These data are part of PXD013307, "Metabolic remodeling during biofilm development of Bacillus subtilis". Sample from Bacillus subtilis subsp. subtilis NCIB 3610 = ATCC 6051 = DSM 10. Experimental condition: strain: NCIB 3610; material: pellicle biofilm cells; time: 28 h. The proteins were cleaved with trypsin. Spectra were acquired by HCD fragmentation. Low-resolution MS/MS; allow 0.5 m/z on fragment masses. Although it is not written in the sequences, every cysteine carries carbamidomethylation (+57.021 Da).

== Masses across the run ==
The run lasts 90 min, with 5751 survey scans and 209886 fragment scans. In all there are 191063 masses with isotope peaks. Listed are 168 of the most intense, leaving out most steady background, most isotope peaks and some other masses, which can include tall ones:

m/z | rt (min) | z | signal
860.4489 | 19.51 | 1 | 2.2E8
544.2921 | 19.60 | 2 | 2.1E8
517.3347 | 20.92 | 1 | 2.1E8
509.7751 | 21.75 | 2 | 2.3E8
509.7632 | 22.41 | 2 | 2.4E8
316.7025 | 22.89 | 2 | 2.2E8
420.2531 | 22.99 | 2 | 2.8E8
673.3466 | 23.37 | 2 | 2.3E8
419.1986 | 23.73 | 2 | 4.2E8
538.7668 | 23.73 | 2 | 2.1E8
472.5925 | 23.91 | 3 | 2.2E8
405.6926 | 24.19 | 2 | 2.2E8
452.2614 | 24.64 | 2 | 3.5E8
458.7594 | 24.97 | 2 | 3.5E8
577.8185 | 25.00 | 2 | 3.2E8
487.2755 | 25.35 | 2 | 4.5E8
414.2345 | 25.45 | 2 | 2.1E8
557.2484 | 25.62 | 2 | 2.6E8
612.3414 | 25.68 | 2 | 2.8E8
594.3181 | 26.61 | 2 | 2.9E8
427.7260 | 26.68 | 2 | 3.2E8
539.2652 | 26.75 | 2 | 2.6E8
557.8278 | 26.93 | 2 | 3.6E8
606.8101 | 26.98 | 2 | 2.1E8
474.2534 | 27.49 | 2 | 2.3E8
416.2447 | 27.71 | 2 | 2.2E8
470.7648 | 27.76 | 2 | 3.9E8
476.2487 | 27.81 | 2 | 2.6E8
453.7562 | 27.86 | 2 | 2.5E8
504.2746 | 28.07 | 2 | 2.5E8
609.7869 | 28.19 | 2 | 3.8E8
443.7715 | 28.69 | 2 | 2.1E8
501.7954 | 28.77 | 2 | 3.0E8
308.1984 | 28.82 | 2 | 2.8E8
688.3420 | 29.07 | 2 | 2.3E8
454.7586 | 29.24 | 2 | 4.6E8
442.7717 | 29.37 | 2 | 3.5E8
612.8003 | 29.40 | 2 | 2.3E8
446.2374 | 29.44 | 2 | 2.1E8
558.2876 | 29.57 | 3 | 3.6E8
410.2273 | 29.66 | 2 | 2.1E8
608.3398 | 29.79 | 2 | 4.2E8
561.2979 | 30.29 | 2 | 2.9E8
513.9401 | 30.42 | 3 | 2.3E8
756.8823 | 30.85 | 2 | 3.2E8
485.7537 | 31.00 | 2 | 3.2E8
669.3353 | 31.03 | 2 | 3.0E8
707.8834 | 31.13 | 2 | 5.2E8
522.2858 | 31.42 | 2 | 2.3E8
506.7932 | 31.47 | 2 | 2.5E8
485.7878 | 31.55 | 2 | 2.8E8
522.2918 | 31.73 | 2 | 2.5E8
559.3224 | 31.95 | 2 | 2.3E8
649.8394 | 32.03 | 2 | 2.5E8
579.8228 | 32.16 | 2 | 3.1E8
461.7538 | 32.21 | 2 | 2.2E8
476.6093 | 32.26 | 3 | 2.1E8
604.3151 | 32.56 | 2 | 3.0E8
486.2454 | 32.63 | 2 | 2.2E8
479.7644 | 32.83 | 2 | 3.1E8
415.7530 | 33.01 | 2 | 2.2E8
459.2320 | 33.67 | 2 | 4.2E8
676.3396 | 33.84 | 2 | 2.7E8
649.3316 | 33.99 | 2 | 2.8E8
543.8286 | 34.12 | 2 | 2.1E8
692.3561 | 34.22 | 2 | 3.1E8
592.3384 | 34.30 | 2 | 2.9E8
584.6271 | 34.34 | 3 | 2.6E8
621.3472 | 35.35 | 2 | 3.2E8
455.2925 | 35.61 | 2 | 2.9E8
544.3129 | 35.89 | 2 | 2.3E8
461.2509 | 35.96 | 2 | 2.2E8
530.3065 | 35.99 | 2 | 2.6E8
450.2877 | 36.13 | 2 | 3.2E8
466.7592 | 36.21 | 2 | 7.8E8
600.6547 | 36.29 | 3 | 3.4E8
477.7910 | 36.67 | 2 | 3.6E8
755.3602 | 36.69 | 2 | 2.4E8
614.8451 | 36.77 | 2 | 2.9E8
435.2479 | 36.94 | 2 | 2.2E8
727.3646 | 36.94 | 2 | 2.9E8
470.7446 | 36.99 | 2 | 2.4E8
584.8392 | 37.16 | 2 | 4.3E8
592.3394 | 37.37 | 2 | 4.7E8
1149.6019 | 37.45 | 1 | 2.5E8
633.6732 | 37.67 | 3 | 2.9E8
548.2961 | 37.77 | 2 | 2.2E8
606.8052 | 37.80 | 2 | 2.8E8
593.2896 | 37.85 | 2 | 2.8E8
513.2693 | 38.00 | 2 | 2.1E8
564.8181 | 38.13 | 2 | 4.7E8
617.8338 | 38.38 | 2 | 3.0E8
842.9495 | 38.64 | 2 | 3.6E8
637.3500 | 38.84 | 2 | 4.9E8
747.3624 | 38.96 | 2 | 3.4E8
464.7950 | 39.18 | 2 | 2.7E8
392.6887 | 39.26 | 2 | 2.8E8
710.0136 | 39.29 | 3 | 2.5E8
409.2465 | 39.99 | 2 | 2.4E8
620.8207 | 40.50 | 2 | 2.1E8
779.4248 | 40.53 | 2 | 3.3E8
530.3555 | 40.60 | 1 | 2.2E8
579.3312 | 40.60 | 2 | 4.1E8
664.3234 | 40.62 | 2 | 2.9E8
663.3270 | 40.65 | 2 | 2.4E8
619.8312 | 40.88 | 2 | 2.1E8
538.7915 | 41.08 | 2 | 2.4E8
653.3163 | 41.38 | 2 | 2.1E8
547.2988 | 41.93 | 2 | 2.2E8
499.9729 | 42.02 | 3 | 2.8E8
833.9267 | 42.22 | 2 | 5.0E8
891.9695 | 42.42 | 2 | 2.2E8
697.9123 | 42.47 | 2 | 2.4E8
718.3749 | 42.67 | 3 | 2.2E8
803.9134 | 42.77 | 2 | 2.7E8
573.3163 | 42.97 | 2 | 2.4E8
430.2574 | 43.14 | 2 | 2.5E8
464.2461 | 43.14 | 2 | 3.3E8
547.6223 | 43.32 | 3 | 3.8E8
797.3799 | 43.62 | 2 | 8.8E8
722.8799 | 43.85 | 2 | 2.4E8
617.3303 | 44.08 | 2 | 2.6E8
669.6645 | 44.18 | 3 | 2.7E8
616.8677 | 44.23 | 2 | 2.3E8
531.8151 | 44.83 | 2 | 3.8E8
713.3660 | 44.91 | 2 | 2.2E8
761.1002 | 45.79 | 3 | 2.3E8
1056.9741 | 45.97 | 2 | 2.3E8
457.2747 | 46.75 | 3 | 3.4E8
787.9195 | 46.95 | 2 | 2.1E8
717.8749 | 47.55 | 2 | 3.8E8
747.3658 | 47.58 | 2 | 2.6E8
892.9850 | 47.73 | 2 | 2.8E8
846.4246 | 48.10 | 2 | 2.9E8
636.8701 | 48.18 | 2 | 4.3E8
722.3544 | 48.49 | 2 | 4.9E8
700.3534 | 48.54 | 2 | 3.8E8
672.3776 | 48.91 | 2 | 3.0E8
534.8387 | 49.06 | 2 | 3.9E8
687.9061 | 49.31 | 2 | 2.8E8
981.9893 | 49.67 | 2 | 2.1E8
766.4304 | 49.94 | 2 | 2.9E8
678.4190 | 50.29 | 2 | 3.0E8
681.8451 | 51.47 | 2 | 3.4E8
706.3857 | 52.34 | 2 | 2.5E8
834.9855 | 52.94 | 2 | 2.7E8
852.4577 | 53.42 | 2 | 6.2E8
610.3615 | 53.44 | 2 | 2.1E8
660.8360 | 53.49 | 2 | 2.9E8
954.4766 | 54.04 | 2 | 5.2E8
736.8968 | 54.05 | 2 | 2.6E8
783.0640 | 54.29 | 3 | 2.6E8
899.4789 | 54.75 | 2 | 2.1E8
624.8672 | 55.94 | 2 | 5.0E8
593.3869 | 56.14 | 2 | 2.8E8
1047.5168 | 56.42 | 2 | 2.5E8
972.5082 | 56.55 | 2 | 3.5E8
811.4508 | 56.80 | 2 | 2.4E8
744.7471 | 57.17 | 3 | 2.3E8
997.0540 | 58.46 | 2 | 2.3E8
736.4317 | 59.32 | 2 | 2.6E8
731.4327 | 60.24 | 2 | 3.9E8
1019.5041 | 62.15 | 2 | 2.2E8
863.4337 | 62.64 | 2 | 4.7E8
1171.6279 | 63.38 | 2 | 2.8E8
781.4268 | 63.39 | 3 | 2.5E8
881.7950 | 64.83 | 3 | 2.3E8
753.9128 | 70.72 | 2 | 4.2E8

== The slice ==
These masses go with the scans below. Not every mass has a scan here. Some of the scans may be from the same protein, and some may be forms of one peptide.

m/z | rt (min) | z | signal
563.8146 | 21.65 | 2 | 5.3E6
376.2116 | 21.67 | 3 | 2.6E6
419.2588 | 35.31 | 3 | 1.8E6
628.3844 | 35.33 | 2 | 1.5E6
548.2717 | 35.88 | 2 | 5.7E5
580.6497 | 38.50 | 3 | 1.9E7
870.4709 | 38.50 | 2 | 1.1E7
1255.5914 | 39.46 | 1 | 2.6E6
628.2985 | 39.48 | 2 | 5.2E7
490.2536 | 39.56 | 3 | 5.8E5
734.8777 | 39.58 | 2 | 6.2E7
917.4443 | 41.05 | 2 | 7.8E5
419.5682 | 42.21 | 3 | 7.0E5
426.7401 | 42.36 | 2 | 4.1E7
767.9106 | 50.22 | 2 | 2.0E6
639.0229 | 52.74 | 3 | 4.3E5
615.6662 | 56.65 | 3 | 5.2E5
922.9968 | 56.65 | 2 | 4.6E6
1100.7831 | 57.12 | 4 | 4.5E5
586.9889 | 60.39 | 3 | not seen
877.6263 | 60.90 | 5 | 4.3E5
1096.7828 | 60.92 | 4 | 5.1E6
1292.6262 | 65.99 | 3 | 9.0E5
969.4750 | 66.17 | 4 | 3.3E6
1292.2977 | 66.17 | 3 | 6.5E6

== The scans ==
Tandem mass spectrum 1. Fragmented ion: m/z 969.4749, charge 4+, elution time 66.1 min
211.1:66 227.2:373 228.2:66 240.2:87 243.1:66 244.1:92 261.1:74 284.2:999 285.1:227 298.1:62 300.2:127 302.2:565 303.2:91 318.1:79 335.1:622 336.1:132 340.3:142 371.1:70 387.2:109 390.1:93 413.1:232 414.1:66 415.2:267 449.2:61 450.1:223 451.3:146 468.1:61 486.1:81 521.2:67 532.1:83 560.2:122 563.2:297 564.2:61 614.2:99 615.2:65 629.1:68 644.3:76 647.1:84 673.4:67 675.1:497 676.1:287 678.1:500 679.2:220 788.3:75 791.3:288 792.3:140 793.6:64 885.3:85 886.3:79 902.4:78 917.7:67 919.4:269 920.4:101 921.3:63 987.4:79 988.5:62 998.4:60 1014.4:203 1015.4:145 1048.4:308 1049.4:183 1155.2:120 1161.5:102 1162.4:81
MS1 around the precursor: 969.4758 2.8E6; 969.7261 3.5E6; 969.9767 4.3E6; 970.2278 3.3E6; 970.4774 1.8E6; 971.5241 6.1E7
Peptide matches:
  STIIPEWFDPIEPDSWKPYINGQIEQIDIDCR | 0.90
Protein: Dimodular nonribosomal peptide synthase (dhbF, P45745)
Fragment annotation: b_3-H2O = 284.2 | y_2 = 335.1 | b_3 = 302.2 | y_5 = 678.1 | y_8 = 1048.4 | y_4 = 563.2 | y_6 = 791.3 | y_7 = 919.4 | b_4 = 415.2 | y_3 = 450.1 | y_5+i = 679.2 | y_8+i = 1049.4 | y_6+i = 792.3 | a_4 = 387.2 | y_9 = 1161.5 | y_7+i = 920.4 | y_9+i = 1162.4 | y_2-NH3 = 318.1 | y_7-NH3 = 902.4 | y_4+i = 564.2

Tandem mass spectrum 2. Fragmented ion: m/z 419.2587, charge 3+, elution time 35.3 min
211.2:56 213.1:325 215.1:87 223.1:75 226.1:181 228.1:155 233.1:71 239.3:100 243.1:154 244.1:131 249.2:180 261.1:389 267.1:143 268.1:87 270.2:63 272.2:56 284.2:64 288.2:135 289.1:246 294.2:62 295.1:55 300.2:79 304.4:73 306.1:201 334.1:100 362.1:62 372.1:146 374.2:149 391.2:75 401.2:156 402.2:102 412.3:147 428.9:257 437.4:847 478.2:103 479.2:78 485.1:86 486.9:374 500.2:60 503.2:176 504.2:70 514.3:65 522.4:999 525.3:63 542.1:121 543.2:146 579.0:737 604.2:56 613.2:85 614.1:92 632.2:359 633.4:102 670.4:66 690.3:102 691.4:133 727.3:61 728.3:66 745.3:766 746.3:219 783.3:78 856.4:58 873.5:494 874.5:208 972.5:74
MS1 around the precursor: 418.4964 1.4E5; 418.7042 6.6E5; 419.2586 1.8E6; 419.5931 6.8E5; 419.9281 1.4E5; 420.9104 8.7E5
Peptide matches:
  VLAVKLEELNK | 0.99
Protein: Dimodular nonribosomal peptide synthase (dhbF, P45745)
Fragment annotation: y_9^2 = 522.4 | y_7^2 = 437.4 | y_6 = 745.3 | y_10^2 = 579.0 | y_7 = 873.5 | y_2 = 261.1 | y_8^2 = 486.9 | y_5 = 632.2 | b_2 = 213.1 | y_6+i = 746.3 | y_7+i = 874.5 | y_4 = 503.2 | y_2-H2O = 243.1 | y_3 = 374.2 | y_5+i = 633.4 | y_8 = 972.5 | y_4+i = 504.2 | y_6-NH3 = 728.3 | b_3 = 284.2 | y_7-NH3 = 856.4

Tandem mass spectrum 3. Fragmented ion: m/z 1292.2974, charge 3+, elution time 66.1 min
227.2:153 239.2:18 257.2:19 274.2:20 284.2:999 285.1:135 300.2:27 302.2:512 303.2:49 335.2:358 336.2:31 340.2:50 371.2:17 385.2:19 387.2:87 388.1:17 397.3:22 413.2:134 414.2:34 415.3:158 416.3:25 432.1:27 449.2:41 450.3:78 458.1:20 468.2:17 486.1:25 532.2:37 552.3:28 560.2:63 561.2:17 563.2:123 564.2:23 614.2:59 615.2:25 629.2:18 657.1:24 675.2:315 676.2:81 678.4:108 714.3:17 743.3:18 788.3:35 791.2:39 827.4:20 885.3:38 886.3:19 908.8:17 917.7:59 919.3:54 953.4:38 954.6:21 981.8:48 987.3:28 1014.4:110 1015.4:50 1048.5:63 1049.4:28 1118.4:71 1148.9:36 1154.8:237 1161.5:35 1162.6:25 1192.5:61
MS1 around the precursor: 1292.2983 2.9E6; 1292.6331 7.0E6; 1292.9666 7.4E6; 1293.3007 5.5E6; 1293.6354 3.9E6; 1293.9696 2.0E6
Same neutral mass as scan 1, at another charge and at about the same time. The peaks in common include scan 1's y_2, y_3, y_4, y_5, y_6, y_7, y_8 and y_9.
Peptide matches:
  STIIPEWFDPIEPDSWKPYINGQIEQIDIDCR | 0.90
Protein: Dimodular nonribosomal peptide synthase (dhbF, P45745)
Fragment annotation: b_3-H2O = 284.2 | b_3 = 302.2 | y_2 = 335.2 | b_4 = 415.3 | y_4 = 563.2 | y_5 = 678.4 | a_4 or y_6-H2O^2 = 387.2 | y_3 = 450.3 | y_8 = 1048.5 | y_7 = 919.3 | y_16^2 = 981.8 | y_6 = 791.2 | y_9 = 1161.5 | y_8+i = 1049.4 | y_3-H2O = 432.1 | y_9+i = 1162.6 | b_4+i = 416.3 | y_4+i = 564.2 | b_4-H2O = 397.3 | a_3 = 274.2 | b_7 = 827.4

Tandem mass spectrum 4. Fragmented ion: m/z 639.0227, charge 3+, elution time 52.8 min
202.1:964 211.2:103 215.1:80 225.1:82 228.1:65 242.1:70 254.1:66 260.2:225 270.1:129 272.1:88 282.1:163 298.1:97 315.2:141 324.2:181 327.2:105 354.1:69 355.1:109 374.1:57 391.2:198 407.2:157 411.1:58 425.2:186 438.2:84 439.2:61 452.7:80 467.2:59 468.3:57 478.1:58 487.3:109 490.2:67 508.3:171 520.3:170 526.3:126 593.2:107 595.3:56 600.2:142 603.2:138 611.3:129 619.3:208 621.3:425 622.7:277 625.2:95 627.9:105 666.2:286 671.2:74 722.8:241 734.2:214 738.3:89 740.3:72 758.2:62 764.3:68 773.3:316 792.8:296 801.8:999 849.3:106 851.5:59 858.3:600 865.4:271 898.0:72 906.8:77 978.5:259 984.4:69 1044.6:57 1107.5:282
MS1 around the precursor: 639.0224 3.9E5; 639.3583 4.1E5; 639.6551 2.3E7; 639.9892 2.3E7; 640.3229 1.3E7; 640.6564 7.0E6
Peptide matches:
  RDGSALASLDETVILNLK | 0.90
Protein: Dimodular nonribosomal peptide synthase (dhbF, P45745)
Fragment annotation: y_11^2 = 622.7 | y_2 = 260.2 | b_6 or y_5 = 600.2 | y_4 = 487.3 | b_2 = 272.1 | b_7 = 671.2 | b_8-H2O = 740.3 | y_2-H2O = 242.1 | b_2-H2O = 254.1 | b_8 = 758.2 | y_9 = 1044.6 | y_3 = 374.1

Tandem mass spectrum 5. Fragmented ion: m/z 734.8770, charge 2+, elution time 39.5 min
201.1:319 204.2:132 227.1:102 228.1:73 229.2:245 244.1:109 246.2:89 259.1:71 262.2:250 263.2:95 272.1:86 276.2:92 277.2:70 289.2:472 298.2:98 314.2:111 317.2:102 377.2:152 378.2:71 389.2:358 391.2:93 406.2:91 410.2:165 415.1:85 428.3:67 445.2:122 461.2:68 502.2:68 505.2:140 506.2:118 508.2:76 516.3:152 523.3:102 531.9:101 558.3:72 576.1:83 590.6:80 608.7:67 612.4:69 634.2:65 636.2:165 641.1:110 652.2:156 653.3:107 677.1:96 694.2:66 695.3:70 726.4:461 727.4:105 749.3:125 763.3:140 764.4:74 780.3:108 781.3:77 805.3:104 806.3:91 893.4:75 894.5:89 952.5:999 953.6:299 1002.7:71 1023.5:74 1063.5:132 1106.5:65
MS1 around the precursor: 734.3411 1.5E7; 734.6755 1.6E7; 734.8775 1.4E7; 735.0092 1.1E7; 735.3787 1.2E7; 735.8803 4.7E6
Peptide matches:
  DLCQPEPLAQIGK | 0.99
Protein: Dimodular nonribosomal peptide synthase (dhbF, P45745)
Fragment annotation: y_9 = 952.5 | b_3 = 389.2 | a_2 = 201.1 | y_9+i = 953.6 | b_2 = 229.2 | y_5 = 516.3 | y_2 = 204.2 | y_4 = 445.2 | y_3 = 317.2 | y_6-NH3 = 612.4

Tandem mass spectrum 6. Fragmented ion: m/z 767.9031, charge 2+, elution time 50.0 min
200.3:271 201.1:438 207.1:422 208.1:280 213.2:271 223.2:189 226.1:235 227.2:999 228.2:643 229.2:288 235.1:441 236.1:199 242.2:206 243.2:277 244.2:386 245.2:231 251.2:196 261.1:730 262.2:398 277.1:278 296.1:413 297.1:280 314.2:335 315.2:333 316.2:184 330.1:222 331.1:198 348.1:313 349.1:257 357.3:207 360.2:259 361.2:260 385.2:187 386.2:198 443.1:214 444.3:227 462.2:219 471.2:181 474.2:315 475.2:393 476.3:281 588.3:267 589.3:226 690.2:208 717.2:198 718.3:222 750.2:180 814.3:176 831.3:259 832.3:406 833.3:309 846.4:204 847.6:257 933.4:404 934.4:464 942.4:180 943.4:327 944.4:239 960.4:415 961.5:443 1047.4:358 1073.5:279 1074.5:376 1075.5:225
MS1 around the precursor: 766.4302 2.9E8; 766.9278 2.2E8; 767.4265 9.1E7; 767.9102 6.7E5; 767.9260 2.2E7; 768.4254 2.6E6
Peptide matches:
  VLFEISGVSEEVAR | 0.55
Protein: Large ribosomal subunit protein uL16 (rplP, P14577), if the peptide is right
Fragment annotation: y_9 = 933.4 | y_4 = 474.2 | b_2 = 213.2 | y_11^2 = 588.3 | b_3 = 360.2 | y_6 = 690.2 | y_8 = 846.4 | b_4-H2O = 471.2

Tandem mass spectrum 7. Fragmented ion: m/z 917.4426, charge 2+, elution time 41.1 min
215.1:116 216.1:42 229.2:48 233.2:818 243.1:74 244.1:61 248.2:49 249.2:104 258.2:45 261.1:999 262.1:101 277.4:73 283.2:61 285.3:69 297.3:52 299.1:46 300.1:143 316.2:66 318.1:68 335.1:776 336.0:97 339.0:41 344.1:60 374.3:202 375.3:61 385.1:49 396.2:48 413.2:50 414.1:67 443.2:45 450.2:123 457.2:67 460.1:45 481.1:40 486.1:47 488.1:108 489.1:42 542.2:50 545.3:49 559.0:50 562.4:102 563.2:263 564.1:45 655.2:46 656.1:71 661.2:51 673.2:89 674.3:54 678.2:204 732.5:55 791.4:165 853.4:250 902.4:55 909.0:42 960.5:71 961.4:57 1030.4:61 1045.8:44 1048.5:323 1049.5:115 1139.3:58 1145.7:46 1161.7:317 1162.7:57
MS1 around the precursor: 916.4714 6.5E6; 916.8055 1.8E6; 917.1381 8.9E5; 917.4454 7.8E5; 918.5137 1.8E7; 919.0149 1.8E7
Compared with scan 3, the neutral mass is about 2041.00 Da lighter. Shared peaks include that scan's y_2, y_3, y_4, y_5, y_6, y_8 and y_9.
Peptide matches:
  PYINGQIEQIDIDCR | 0.99
Protein: Dimodular nonribosomal peptide synthase (dhbF, P45745)
Fragment annotation: b_2 = 261.1 | a_2 = 233.2 | y_2 = 335.1 | y_8 = 1048.5 | y_9 = 1161.7 | y_4 = 563.2 | y_5 = 678.2 | b_3 = 374.3 | y_6 = 791.4 | y_3 = 450.2 | y_8+i = 1049.5 | b_4 = 488.1 | b_6 = 673.2 | b_2-H2O = 243.1 | y_2-NH3 = 318.1 | y_8-H2O = 1030.4 | b_3+i = 375.3 | y_9+i = 1162.7 | y_7-NH3 = 902.4 | y_5-NH3 = 661.2 | b_6-H2O = 655.2 | y_4+i = 564.1 | b_4+i = 489.1

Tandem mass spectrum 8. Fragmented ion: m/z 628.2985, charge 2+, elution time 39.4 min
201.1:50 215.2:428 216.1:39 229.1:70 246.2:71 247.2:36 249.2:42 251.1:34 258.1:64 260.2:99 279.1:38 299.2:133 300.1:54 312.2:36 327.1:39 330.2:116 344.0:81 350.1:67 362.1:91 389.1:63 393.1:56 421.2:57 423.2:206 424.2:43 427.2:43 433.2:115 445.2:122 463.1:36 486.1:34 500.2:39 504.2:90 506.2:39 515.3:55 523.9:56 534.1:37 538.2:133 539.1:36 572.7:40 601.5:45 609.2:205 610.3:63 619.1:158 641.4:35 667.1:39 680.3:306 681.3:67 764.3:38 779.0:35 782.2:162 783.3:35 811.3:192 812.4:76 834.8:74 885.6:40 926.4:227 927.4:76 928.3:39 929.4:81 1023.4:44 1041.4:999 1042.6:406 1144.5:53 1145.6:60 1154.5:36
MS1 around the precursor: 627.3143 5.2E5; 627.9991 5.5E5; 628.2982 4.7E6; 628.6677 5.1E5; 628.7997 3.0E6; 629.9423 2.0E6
Peptide matches:
  TLDDMAADYIK | 0.99
Protein: Dimodular nonribosomal peptide synthase (dhbF, P45745)
Fragment annotation: y_9 = 1041.4 | b_2 = 215.2 | y_9+i = 1042.6 | y_6 = 680.3 | y_8 = 926.4 | y_3 = 423.2 | y_5 = 609.2 | y_7 = 811.3 | precursor-H2O^2 = 619.1 | y_4 = 538.2 | b_4 = 445.2 | b_3 = 330.2 | y_2 = 260.2 | y_8+i = 927.4 | y_7+i = 812.4 | y_6+i = 681.3 | y_5+i = 610.3 | y_9-H2O = 1023.4 | y_3+i = 424.2 | b_4-H2O = 427.2 | y_10 = 1154.5 | b_3-H2O = 312.2 | y_4+i = 539.1

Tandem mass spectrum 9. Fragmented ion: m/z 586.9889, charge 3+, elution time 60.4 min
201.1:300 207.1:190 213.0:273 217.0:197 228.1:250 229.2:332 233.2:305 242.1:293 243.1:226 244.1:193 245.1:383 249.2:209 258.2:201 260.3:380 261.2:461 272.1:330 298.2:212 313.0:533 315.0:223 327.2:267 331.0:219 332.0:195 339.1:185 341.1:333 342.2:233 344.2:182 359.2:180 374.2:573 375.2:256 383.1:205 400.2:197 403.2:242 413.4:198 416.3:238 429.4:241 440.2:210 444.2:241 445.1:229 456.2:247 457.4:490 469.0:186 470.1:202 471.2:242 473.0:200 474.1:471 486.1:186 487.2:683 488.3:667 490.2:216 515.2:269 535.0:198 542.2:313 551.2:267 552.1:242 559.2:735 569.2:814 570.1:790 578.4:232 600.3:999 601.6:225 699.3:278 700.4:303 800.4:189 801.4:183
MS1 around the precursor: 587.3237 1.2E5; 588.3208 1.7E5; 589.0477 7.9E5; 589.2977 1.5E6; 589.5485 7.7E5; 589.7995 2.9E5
Against scan 4, the neutral mass is about 156.10 Da lighter. The peaks in common include that scan's y_2, y_3 and y_4. Moved by the same mass: that scan's b_7 to 515.2 (b_6 here).
Peptide matches:
  DGSALASLDETVILNLK | 0.99
Protein: Dimodular nonribosomal peptide synthase (dhbF, P45745)
Fragment annotation: y_5 = 600.3 | y_4 = 487.2 | y_3 = 374.2 | y_2 = 260.3 | y_2-H2O = 242.1 | y_6 = 699.3 | b_6 = 515.2 | b_5 = 444.2 | b_4 = 331.0 | y_7 = 800.4

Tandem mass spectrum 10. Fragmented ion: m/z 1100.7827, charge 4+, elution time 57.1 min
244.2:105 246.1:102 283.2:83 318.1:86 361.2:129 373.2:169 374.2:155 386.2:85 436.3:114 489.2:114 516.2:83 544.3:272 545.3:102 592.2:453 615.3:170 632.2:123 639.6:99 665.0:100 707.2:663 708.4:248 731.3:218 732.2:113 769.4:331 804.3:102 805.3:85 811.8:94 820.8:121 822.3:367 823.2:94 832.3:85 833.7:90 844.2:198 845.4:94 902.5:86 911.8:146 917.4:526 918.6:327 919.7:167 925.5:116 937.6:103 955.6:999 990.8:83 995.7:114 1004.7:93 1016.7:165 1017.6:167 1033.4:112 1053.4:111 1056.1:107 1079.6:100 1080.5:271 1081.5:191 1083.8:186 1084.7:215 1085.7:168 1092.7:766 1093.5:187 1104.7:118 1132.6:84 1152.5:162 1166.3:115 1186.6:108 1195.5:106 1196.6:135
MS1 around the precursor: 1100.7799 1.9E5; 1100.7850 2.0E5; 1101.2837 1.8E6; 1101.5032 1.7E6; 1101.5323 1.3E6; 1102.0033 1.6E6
Peptide matches:
  TSGDKPPLFCVHPAGGLSWCYAGLM(ox)TNIGTDYPIYGLQAR | 0.90
Protein: Dimodular nonribosomal peptide synthase (dhbF, P45745)
Fragment annotation: y_6 = 707.2 | y_8 = 917.4 | y_8+i = 918.6 | y_5 = 544.3 | y_9 = 1080.5 | y_6+i = 708.4 | b_20^2 = 1084.7 | y_9+i = 1081.5 | y_3 = 374.2 | b_4 = 361.2 | b_21^2 = 1166.3 | b_5 = 489.2 | y_10 = 1195.5 | y_4^2 = 244.2 | y_5+i = 545.3 | y_2 = 246.1

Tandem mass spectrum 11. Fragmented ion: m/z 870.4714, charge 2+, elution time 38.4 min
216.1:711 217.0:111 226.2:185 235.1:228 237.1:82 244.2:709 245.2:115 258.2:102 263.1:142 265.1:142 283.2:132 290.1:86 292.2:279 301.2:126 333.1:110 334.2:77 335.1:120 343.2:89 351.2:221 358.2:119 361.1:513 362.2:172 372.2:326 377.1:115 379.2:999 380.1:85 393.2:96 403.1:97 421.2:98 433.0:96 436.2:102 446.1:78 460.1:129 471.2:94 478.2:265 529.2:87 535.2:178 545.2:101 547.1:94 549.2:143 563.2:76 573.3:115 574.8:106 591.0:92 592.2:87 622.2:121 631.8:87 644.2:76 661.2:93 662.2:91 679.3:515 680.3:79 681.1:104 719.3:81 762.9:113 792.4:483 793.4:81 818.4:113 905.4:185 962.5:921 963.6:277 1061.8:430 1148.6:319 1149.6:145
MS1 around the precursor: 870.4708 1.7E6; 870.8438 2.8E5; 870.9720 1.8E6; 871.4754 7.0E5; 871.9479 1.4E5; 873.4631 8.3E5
Peptide matches:
  NTYVNSVGILGSYKPK | 0.99
Protein: Dimodular nonribosomal peptide synthase (dhbF, P45745)
Fragment annotation: b_3 = 379.2 | y_9 = 962.5 | b_2 = 216.1 | y_2 = 244.2 | y_6 or b_6 = 679.3 | b_3-H2O = 361.1 | y_7 = 792.4 | y_10 = 1061.8 | y_3 = 372.2 | y_11 = 1148.6 | y_9+i = 963.6 | b_4 = 478.2 | a_3 = 351.2 | y_2-H2O = 226.2 | y_8 = 905.4 | y_4 = 535.2 | y_11+i = 1149.6 | b_4-H2O = 460.1 | y_5 = 622.2 | y_14^2 = 762.9 | b_8-NH3 = 818.4 | y_11^2 = 574.8 | b_6-H2O = 661.2 | y_12^2 = 631.8 | b_3+i = 380.1 | y_7+i = 793.4

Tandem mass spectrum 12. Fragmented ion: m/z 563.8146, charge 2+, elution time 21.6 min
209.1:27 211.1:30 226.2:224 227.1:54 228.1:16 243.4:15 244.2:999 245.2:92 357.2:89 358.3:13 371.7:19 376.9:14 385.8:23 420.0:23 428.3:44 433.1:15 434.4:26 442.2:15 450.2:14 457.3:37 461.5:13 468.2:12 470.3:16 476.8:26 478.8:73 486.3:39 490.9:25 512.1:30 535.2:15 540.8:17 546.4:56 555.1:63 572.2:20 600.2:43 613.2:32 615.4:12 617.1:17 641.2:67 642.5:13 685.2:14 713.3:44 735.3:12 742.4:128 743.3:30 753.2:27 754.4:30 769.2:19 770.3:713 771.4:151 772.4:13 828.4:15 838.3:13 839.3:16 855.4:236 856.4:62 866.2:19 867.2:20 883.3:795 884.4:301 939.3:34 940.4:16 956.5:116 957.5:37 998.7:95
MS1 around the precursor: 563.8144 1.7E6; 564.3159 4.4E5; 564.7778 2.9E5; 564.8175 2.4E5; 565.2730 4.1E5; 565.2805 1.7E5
Peptide matches:
  GIGQREELPK | 0.99
Protein: Dimodular nonribosomal peptide synthase (dhbF, P45745)
Fragment annotation: y_2 = 244.2 | b_8 = 883.3 | b_7 = 770.3 | b_8+i = 884.4 | a_8 = 855.4 | y_2-H2O = 226.2 | y_6 = 771.4 | a_7 = 742.4 | y_8 = 956.5 | y_3 = 357.2 | y_8^2 = 478.8 | b_6 = 641.2 | y_4 = 486.3 | y_8+i = 957.5 | a_6 = 613.2 | b_3-NH3 = 211.1 | b_5 = 512.1 | y_6-NH3 = 754.4 | y_6+i = 772.4 | y_3+i = 358.3

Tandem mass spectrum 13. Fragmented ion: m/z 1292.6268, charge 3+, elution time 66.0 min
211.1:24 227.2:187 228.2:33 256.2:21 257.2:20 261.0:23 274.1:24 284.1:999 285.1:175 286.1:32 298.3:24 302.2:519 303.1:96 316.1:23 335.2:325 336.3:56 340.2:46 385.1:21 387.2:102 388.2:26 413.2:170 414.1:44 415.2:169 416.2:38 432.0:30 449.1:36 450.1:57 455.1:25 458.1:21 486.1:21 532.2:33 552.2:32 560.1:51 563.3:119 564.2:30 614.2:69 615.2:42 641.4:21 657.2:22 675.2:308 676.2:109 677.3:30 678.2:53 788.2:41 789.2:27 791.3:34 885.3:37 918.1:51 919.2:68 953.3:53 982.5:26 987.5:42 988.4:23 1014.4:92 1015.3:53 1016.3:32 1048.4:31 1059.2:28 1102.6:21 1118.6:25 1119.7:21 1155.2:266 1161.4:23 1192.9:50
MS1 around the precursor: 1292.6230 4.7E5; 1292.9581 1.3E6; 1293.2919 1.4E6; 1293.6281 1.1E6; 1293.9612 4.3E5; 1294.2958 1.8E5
Peptide matches:
  STIIPEWFDPIEPDSWKPYIN(deam)GQIEQIDIDCR | 0.35
Protein: Dimodular nonribosomal peptide synthase (dhbF, P45745), if the peptide is right
Fragment annotation: b_3-H2O = 284.1 | b_3 = 302.2 | y_2 = 335.2 | b_4 = 415.2 | y_4 = 563.3 | a_4 or y_6-H2O^2 = 387.2 | y_3 = 450.1 | y_5 = 678.2 | b_4+i = 416.2 | y_6 = 791.3 | y_8 = 1048.4 | y_4+i = 564.2 | y_18^2 = 1118.6 | a_3 = 274.1 | y_9 = 1161.4 | b_6 = 641.4

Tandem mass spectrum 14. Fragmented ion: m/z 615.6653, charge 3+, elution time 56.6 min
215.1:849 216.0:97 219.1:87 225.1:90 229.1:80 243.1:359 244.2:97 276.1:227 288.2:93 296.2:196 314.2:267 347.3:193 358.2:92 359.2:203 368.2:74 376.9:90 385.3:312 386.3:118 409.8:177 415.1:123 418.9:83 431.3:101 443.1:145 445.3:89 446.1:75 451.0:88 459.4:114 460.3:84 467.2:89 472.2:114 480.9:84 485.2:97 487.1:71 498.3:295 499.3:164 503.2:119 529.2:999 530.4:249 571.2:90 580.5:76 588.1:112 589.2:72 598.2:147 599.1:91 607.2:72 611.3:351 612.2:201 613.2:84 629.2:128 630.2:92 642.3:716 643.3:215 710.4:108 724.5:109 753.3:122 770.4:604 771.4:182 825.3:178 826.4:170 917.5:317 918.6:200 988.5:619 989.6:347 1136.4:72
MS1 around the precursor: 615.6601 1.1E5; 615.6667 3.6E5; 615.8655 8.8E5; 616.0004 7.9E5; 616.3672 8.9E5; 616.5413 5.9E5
Peptide matches:
  LEM(ox)GSSQSALDVLLPLR | 0.99
Protein: Dimodular nonribosomal peptide synthase (dhbF, P45745)
Fragment annotation: a_2 = 215.1 | b_15-H2O^2 = 770.4 | b_2 = 243.1 | y_5 = 611.3 | y_3 = 385.3 | y_4 = 498.3 | y_7 = 825.3 | b_8-H2O^2 = 409.8 | y_6 = 710.4 | y_2 = 288.2 | b_2-H2O = 225.1 | b_9-H2O^2 = 445.3 | b_8^2 = 418.9 | y_3-NH3 = 368.2

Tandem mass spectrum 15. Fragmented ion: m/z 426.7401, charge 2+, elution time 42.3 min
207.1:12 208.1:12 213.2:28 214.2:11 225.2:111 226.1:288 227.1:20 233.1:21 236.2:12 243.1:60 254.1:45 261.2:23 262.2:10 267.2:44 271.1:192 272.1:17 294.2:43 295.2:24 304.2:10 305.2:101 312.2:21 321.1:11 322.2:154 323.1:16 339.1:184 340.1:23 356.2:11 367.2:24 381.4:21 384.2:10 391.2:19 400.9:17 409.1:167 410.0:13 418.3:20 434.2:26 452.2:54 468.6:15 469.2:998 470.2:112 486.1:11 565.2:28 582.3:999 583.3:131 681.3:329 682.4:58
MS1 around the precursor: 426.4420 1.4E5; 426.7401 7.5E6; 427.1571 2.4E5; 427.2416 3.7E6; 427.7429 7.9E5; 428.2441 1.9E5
Peptide matches:
  GNVLFFR | 0.99
Protein: Dimodular nonribosomal peptide synthase (dhbF, P45745)
Fragment annotation: y_4 = 582.3 | y_3 = 469.2 | y_5 = 681.3 | b_3 = 271.1 | y_2 = 322.2 | y_4+i = 583.3 | y_3+i = 470.2 | y_2-NH3 = 305.2 | a_3 = 243.1 | y_5+i = 682.4 | y_3-NH3 = 452.2 | b_3-NH3 = 254.1 | y_4-NH3 = 565.2 | b_4-NH3 = 367.2

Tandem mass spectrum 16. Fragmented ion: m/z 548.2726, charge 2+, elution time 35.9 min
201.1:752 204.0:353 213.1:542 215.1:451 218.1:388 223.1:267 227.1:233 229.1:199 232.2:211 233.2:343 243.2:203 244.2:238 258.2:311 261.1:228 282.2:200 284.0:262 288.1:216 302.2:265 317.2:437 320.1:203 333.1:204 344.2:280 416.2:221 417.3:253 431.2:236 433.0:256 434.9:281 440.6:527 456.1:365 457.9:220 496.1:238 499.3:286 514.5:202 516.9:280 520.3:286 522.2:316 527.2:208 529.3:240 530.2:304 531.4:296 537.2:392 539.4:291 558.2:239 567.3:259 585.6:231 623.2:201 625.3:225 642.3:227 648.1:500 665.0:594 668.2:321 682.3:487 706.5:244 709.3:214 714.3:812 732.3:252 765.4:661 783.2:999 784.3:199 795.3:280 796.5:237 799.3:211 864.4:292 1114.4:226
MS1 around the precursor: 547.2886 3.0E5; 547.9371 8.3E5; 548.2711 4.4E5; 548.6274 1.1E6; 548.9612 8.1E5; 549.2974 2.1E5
Peptide matches: none found

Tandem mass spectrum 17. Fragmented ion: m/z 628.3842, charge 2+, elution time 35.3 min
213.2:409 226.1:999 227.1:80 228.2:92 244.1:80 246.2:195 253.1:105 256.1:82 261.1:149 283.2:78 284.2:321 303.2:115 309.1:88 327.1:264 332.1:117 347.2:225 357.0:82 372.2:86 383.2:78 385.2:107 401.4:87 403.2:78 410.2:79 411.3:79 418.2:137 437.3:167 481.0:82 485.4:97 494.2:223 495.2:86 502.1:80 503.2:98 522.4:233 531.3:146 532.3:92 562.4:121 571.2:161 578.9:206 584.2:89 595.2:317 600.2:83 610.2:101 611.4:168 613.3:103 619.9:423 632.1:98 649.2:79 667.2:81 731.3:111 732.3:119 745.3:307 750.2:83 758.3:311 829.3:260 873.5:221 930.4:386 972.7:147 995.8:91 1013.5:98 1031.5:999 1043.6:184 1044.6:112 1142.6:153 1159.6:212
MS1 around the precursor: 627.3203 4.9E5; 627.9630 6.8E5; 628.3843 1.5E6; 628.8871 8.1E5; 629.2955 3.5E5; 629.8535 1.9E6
Same neutral mass as scan 2, in a different charge state and at about the same time. The peaks in common include that scan's y_2, y_4, y_6, y_7, y_7^2, y_8, y_9^2 and y_10^2.
Peptide matches:
  VLAVKLEELNK | 0.99
Protein: Dimodular nonribosomal peptide synthase (dhbF, P45745)
Fragment annotation: b_2 = 213.2 | b_3 = 284.2 | y_6 = 745.3 | y_9^2 = 522.4 | y_7 = 873.5 | y_10^2 = 578.9 | y_9 = 1043.6 | y_7^2 = 437.3 | y_2 = 261.1 | y_8 = 972.7 | y_9+i = 1044.6 | y_4 = 503.2 | a_3 = 256.1 | y_2-NH3 = 244.1 | b_4 = 383.2

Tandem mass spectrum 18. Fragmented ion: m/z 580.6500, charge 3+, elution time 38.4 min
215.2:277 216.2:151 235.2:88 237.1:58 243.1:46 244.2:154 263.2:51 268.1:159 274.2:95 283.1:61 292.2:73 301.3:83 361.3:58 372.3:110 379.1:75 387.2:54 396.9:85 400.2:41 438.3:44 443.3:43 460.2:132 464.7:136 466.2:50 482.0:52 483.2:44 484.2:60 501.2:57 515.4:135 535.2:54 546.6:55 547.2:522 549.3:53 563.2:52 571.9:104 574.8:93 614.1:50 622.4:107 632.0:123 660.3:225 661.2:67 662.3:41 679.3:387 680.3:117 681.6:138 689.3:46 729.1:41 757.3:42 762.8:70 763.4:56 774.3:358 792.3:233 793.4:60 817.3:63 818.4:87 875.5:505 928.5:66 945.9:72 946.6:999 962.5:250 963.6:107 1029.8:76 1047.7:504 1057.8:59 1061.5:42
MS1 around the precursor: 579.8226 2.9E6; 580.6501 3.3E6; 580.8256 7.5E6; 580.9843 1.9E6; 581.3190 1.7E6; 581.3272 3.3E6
Same neutral mass as scan 11, in a different charge state and at about the same time. Shared peaks include that scan's y_2, y_3, y_4, y_5, y_7, y_9, y_12^2 and y_14^2.
Peptide matches:
  NTYVNSVGILGSYKPK | 0.99
Protein: Dimodular nonribosomal peptide synthase (dhbF, P45745)
Fragment annotation: y_6 or b_6 = 679.3 | y_9 = 962.5 | y_7 = 792.3 | y_4^2 = 268.1 | y_2 = 244.2 | y_13^2 = 681.6 | b_4-H2O = 460.2 | y_12^2 = 632.0 | y_3 = 372.3 | y_9+i = 963.6 | y_5 = 622.4 | y_7^2 = 396.9 | b_3 = 379.1 | y_14^2 = 762.8 | y_7+i = 793.4 | y_4 = 535.2 | y_9^2 = 482.0

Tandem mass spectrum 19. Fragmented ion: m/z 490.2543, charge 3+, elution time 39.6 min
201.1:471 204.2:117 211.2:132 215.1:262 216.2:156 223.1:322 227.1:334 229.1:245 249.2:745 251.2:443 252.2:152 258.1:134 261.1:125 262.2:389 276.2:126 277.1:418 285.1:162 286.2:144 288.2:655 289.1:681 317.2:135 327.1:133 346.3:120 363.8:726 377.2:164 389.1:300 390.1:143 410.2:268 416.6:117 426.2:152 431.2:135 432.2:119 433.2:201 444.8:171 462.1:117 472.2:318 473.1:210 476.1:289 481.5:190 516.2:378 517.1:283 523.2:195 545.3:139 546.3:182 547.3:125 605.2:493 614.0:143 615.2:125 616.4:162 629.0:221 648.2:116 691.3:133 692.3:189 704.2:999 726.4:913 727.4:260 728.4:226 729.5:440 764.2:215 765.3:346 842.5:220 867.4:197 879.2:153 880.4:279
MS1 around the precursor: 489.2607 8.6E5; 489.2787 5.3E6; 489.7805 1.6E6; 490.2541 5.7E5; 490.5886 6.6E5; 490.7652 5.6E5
Same neutral mass as scan 5, in a different charge state and at about the same time. The peaks in common include scan 5's b_2, b_3, y_3 and y_5.
Peptide matches:
  DLCQPEPLAQIGK | 0.99
Protein: Dimodular nonribosomal peptide synthase (dhbF, P45745)
Fragment annotation: y_7 = 726.4 | y_7^2 = 363.8 | a_2 = 201.1 | y_5 = 516.2 | y_4^2 = 223.1 | b_3 = 389.1 | y_7+i = 727.4 | b_2 = 229.1 | y_3 = 317.2

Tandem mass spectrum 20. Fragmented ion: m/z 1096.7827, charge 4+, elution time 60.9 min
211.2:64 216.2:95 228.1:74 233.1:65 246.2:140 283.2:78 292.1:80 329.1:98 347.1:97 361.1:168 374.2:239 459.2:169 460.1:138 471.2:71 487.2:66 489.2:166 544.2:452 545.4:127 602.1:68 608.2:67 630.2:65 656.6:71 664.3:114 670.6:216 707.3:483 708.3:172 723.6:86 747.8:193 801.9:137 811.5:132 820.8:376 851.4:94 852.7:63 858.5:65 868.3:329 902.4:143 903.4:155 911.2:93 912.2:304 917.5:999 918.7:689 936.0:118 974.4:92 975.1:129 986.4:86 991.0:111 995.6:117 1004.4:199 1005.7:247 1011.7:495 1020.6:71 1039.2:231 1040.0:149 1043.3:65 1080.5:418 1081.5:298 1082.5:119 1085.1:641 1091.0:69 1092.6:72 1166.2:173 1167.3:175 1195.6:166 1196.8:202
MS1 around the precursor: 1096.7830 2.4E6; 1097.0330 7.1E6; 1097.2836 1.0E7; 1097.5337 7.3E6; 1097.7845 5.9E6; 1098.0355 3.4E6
Against scan 10, this peptide measures about 16.00 Da lighter. Recurring here: that scan's b_21^2, y_2, y_3, y_5, y_6, y_8, y_9 and y_10.
Peptide matches:
  TSGDKPPLFCVHPAGGLSWCYAGLMTNIGTDYPIYGLQAR | 0.99
Protein: Dimodular nonribosomal peptide synthase (dhbF, P45745)
Fragment annotation: y_8 = 917.5 | y_6 = 707.3 | y_5 = 544.2 | y_9 = 1080.5 | b_23^3 = 820.8 | b_17^2 = 868.3 | y_9+i = 1081.5 | y_3 = 374.2 | b_19^2 = 1004.4 | b_21^2 = 1166.2 | y_6+i = 708.3 | y_8^2 = 459.2 | b_4 = 361.1 | y_10 = 1195.6 | b_5 = 489.2 | y_2 = 246.2 | b_16^2 = 811.5 | y_5+i = 545.4 | b_20^3 = 723.6 | b_5-H2O = 471.2 | y_4 = 487.2

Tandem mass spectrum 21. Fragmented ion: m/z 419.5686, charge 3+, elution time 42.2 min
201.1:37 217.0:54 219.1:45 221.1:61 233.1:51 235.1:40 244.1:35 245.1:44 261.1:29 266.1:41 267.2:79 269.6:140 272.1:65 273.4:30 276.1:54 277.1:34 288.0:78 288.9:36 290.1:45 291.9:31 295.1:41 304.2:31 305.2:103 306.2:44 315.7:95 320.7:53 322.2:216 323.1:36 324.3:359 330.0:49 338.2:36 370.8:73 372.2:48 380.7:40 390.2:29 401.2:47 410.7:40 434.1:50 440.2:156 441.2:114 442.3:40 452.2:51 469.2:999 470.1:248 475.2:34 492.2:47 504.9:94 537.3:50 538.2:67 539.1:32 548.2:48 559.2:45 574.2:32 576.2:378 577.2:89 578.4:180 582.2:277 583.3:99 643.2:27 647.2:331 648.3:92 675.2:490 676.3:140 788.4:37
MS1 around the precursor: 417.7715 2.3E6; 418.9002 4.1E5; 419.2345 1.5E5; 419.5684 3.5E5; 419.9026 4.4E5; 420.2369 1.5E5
Against scan 15, this peptide measures about 404.22 Da heavier. Shared peaks include that scan's y_2, y_3 and y_4. Shifted by that mass: that scan's b_3 to 675.2 (b_6 here).
Peptide matches:
  TFRGNVLFFR | 0.99
Protein: Dimodular nonribosomal peptide synthase (dhbF, P45745)
Fragment annotation: y_3 = 469.2 | b_6 = 675.2 | b_5 = 576.2 | y_4 = 582.2 | y_3+i = 470.1 | y_2 = 322.2 | y_9^2 = 578.4 | b_6+i = 676.3 | y_4+i = 583.3 | y_8^2 = 504.9 | b_5+i = 577.2 | a_2 = 221.1 | b_7 = 788.4

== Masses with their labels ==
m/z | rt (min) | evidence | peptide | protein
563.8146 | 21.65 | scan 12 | GIGQREELPK | dhbF
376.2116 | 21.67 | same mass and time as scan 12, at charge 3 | GIGQREELPK | dhbF
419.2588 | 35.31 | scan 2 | VLAVKLEELNK | dhbF
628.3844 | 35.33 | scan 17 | VLAVKLEELNK | dhbF
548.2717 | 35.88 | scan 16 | not assigned | -
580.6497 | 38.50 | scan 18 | NTYVNSVGILGSYKPK | dhbF
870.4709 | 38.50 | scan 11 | NTYVNSVGILGSYKPK | dhbF
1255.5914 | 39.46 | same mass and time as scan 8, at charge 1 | TLDDMAADYIK | dhbF
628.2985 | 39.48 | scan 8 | TLDDMAADYIK | dhbF
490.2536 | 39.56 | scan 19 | DLCQPEPLAQIGK | dhbF
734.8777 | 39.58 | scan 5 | DLCQPEPLAQIGK | dhbF
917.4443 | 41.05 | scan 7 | PYINGQIEQIDIDCR | dhbF
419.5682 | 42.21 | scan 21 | TFRGNVLFFR | dhbF
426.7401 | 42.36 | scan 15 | GNVLFFR | dhbF
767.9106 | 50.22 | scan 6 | VLFEISGVSEEVAR (uncertain) | rplP, if the peptide is right
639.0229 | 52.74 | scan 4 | RDGSALASLDETVILNLK | dhbF
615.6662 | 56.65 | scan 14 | LEM(ox)GSSQSALDVLLPLR | dhbF
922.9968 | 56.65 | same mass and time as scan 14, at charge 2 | LEM(ox)GSSQSALDVLLPLR | dhbF
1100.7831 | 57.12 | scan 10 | TSGDKPPLFCVHPAGGLSWCYAGLM(ox)TNIGTDYPIYGLQAR | dhbF
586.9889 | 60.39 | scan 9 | DGSALASLDETVILNLK | dhbF
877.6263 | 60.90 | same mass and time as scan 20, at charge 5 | TSGDKPPLFCVHPAGGLSWCYAGLMTNIGTDYPIYGLQAR | dhbF
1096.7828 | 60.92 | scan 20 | TSGDKPPLFCVHPAGGLSWCYAGLMTNIGTDYPIYGLQAR | dhbF
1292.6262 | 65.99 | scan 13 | STIIPEWFDPIEPDSWKPYIN(deam)GQIEQIDIDCR (only a guess) | dhbF, if the peptide is right
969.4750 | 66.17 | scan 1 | STIIPEWFDPIEPDSWKPYINGQIEQIDIDCR | dhbF
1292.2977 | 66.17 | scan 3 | STIIPEWFDPIEPDSWKPYINGQIEQIDIDCR | dhbF

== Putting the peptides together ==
- Scans 1, 2, 3, 4, 5, 7, 8, 9, 10, 11, 12, 14, 15, 17, 18, 19, 20 and 21: 13 peptides of Dimodular nonribosomal peptide synthase (dhbF, P45745). These scans cover residues 2107-2184, 2277-2352 and 2355-2378 of its 2378 residues. Scan 13 may belong here too.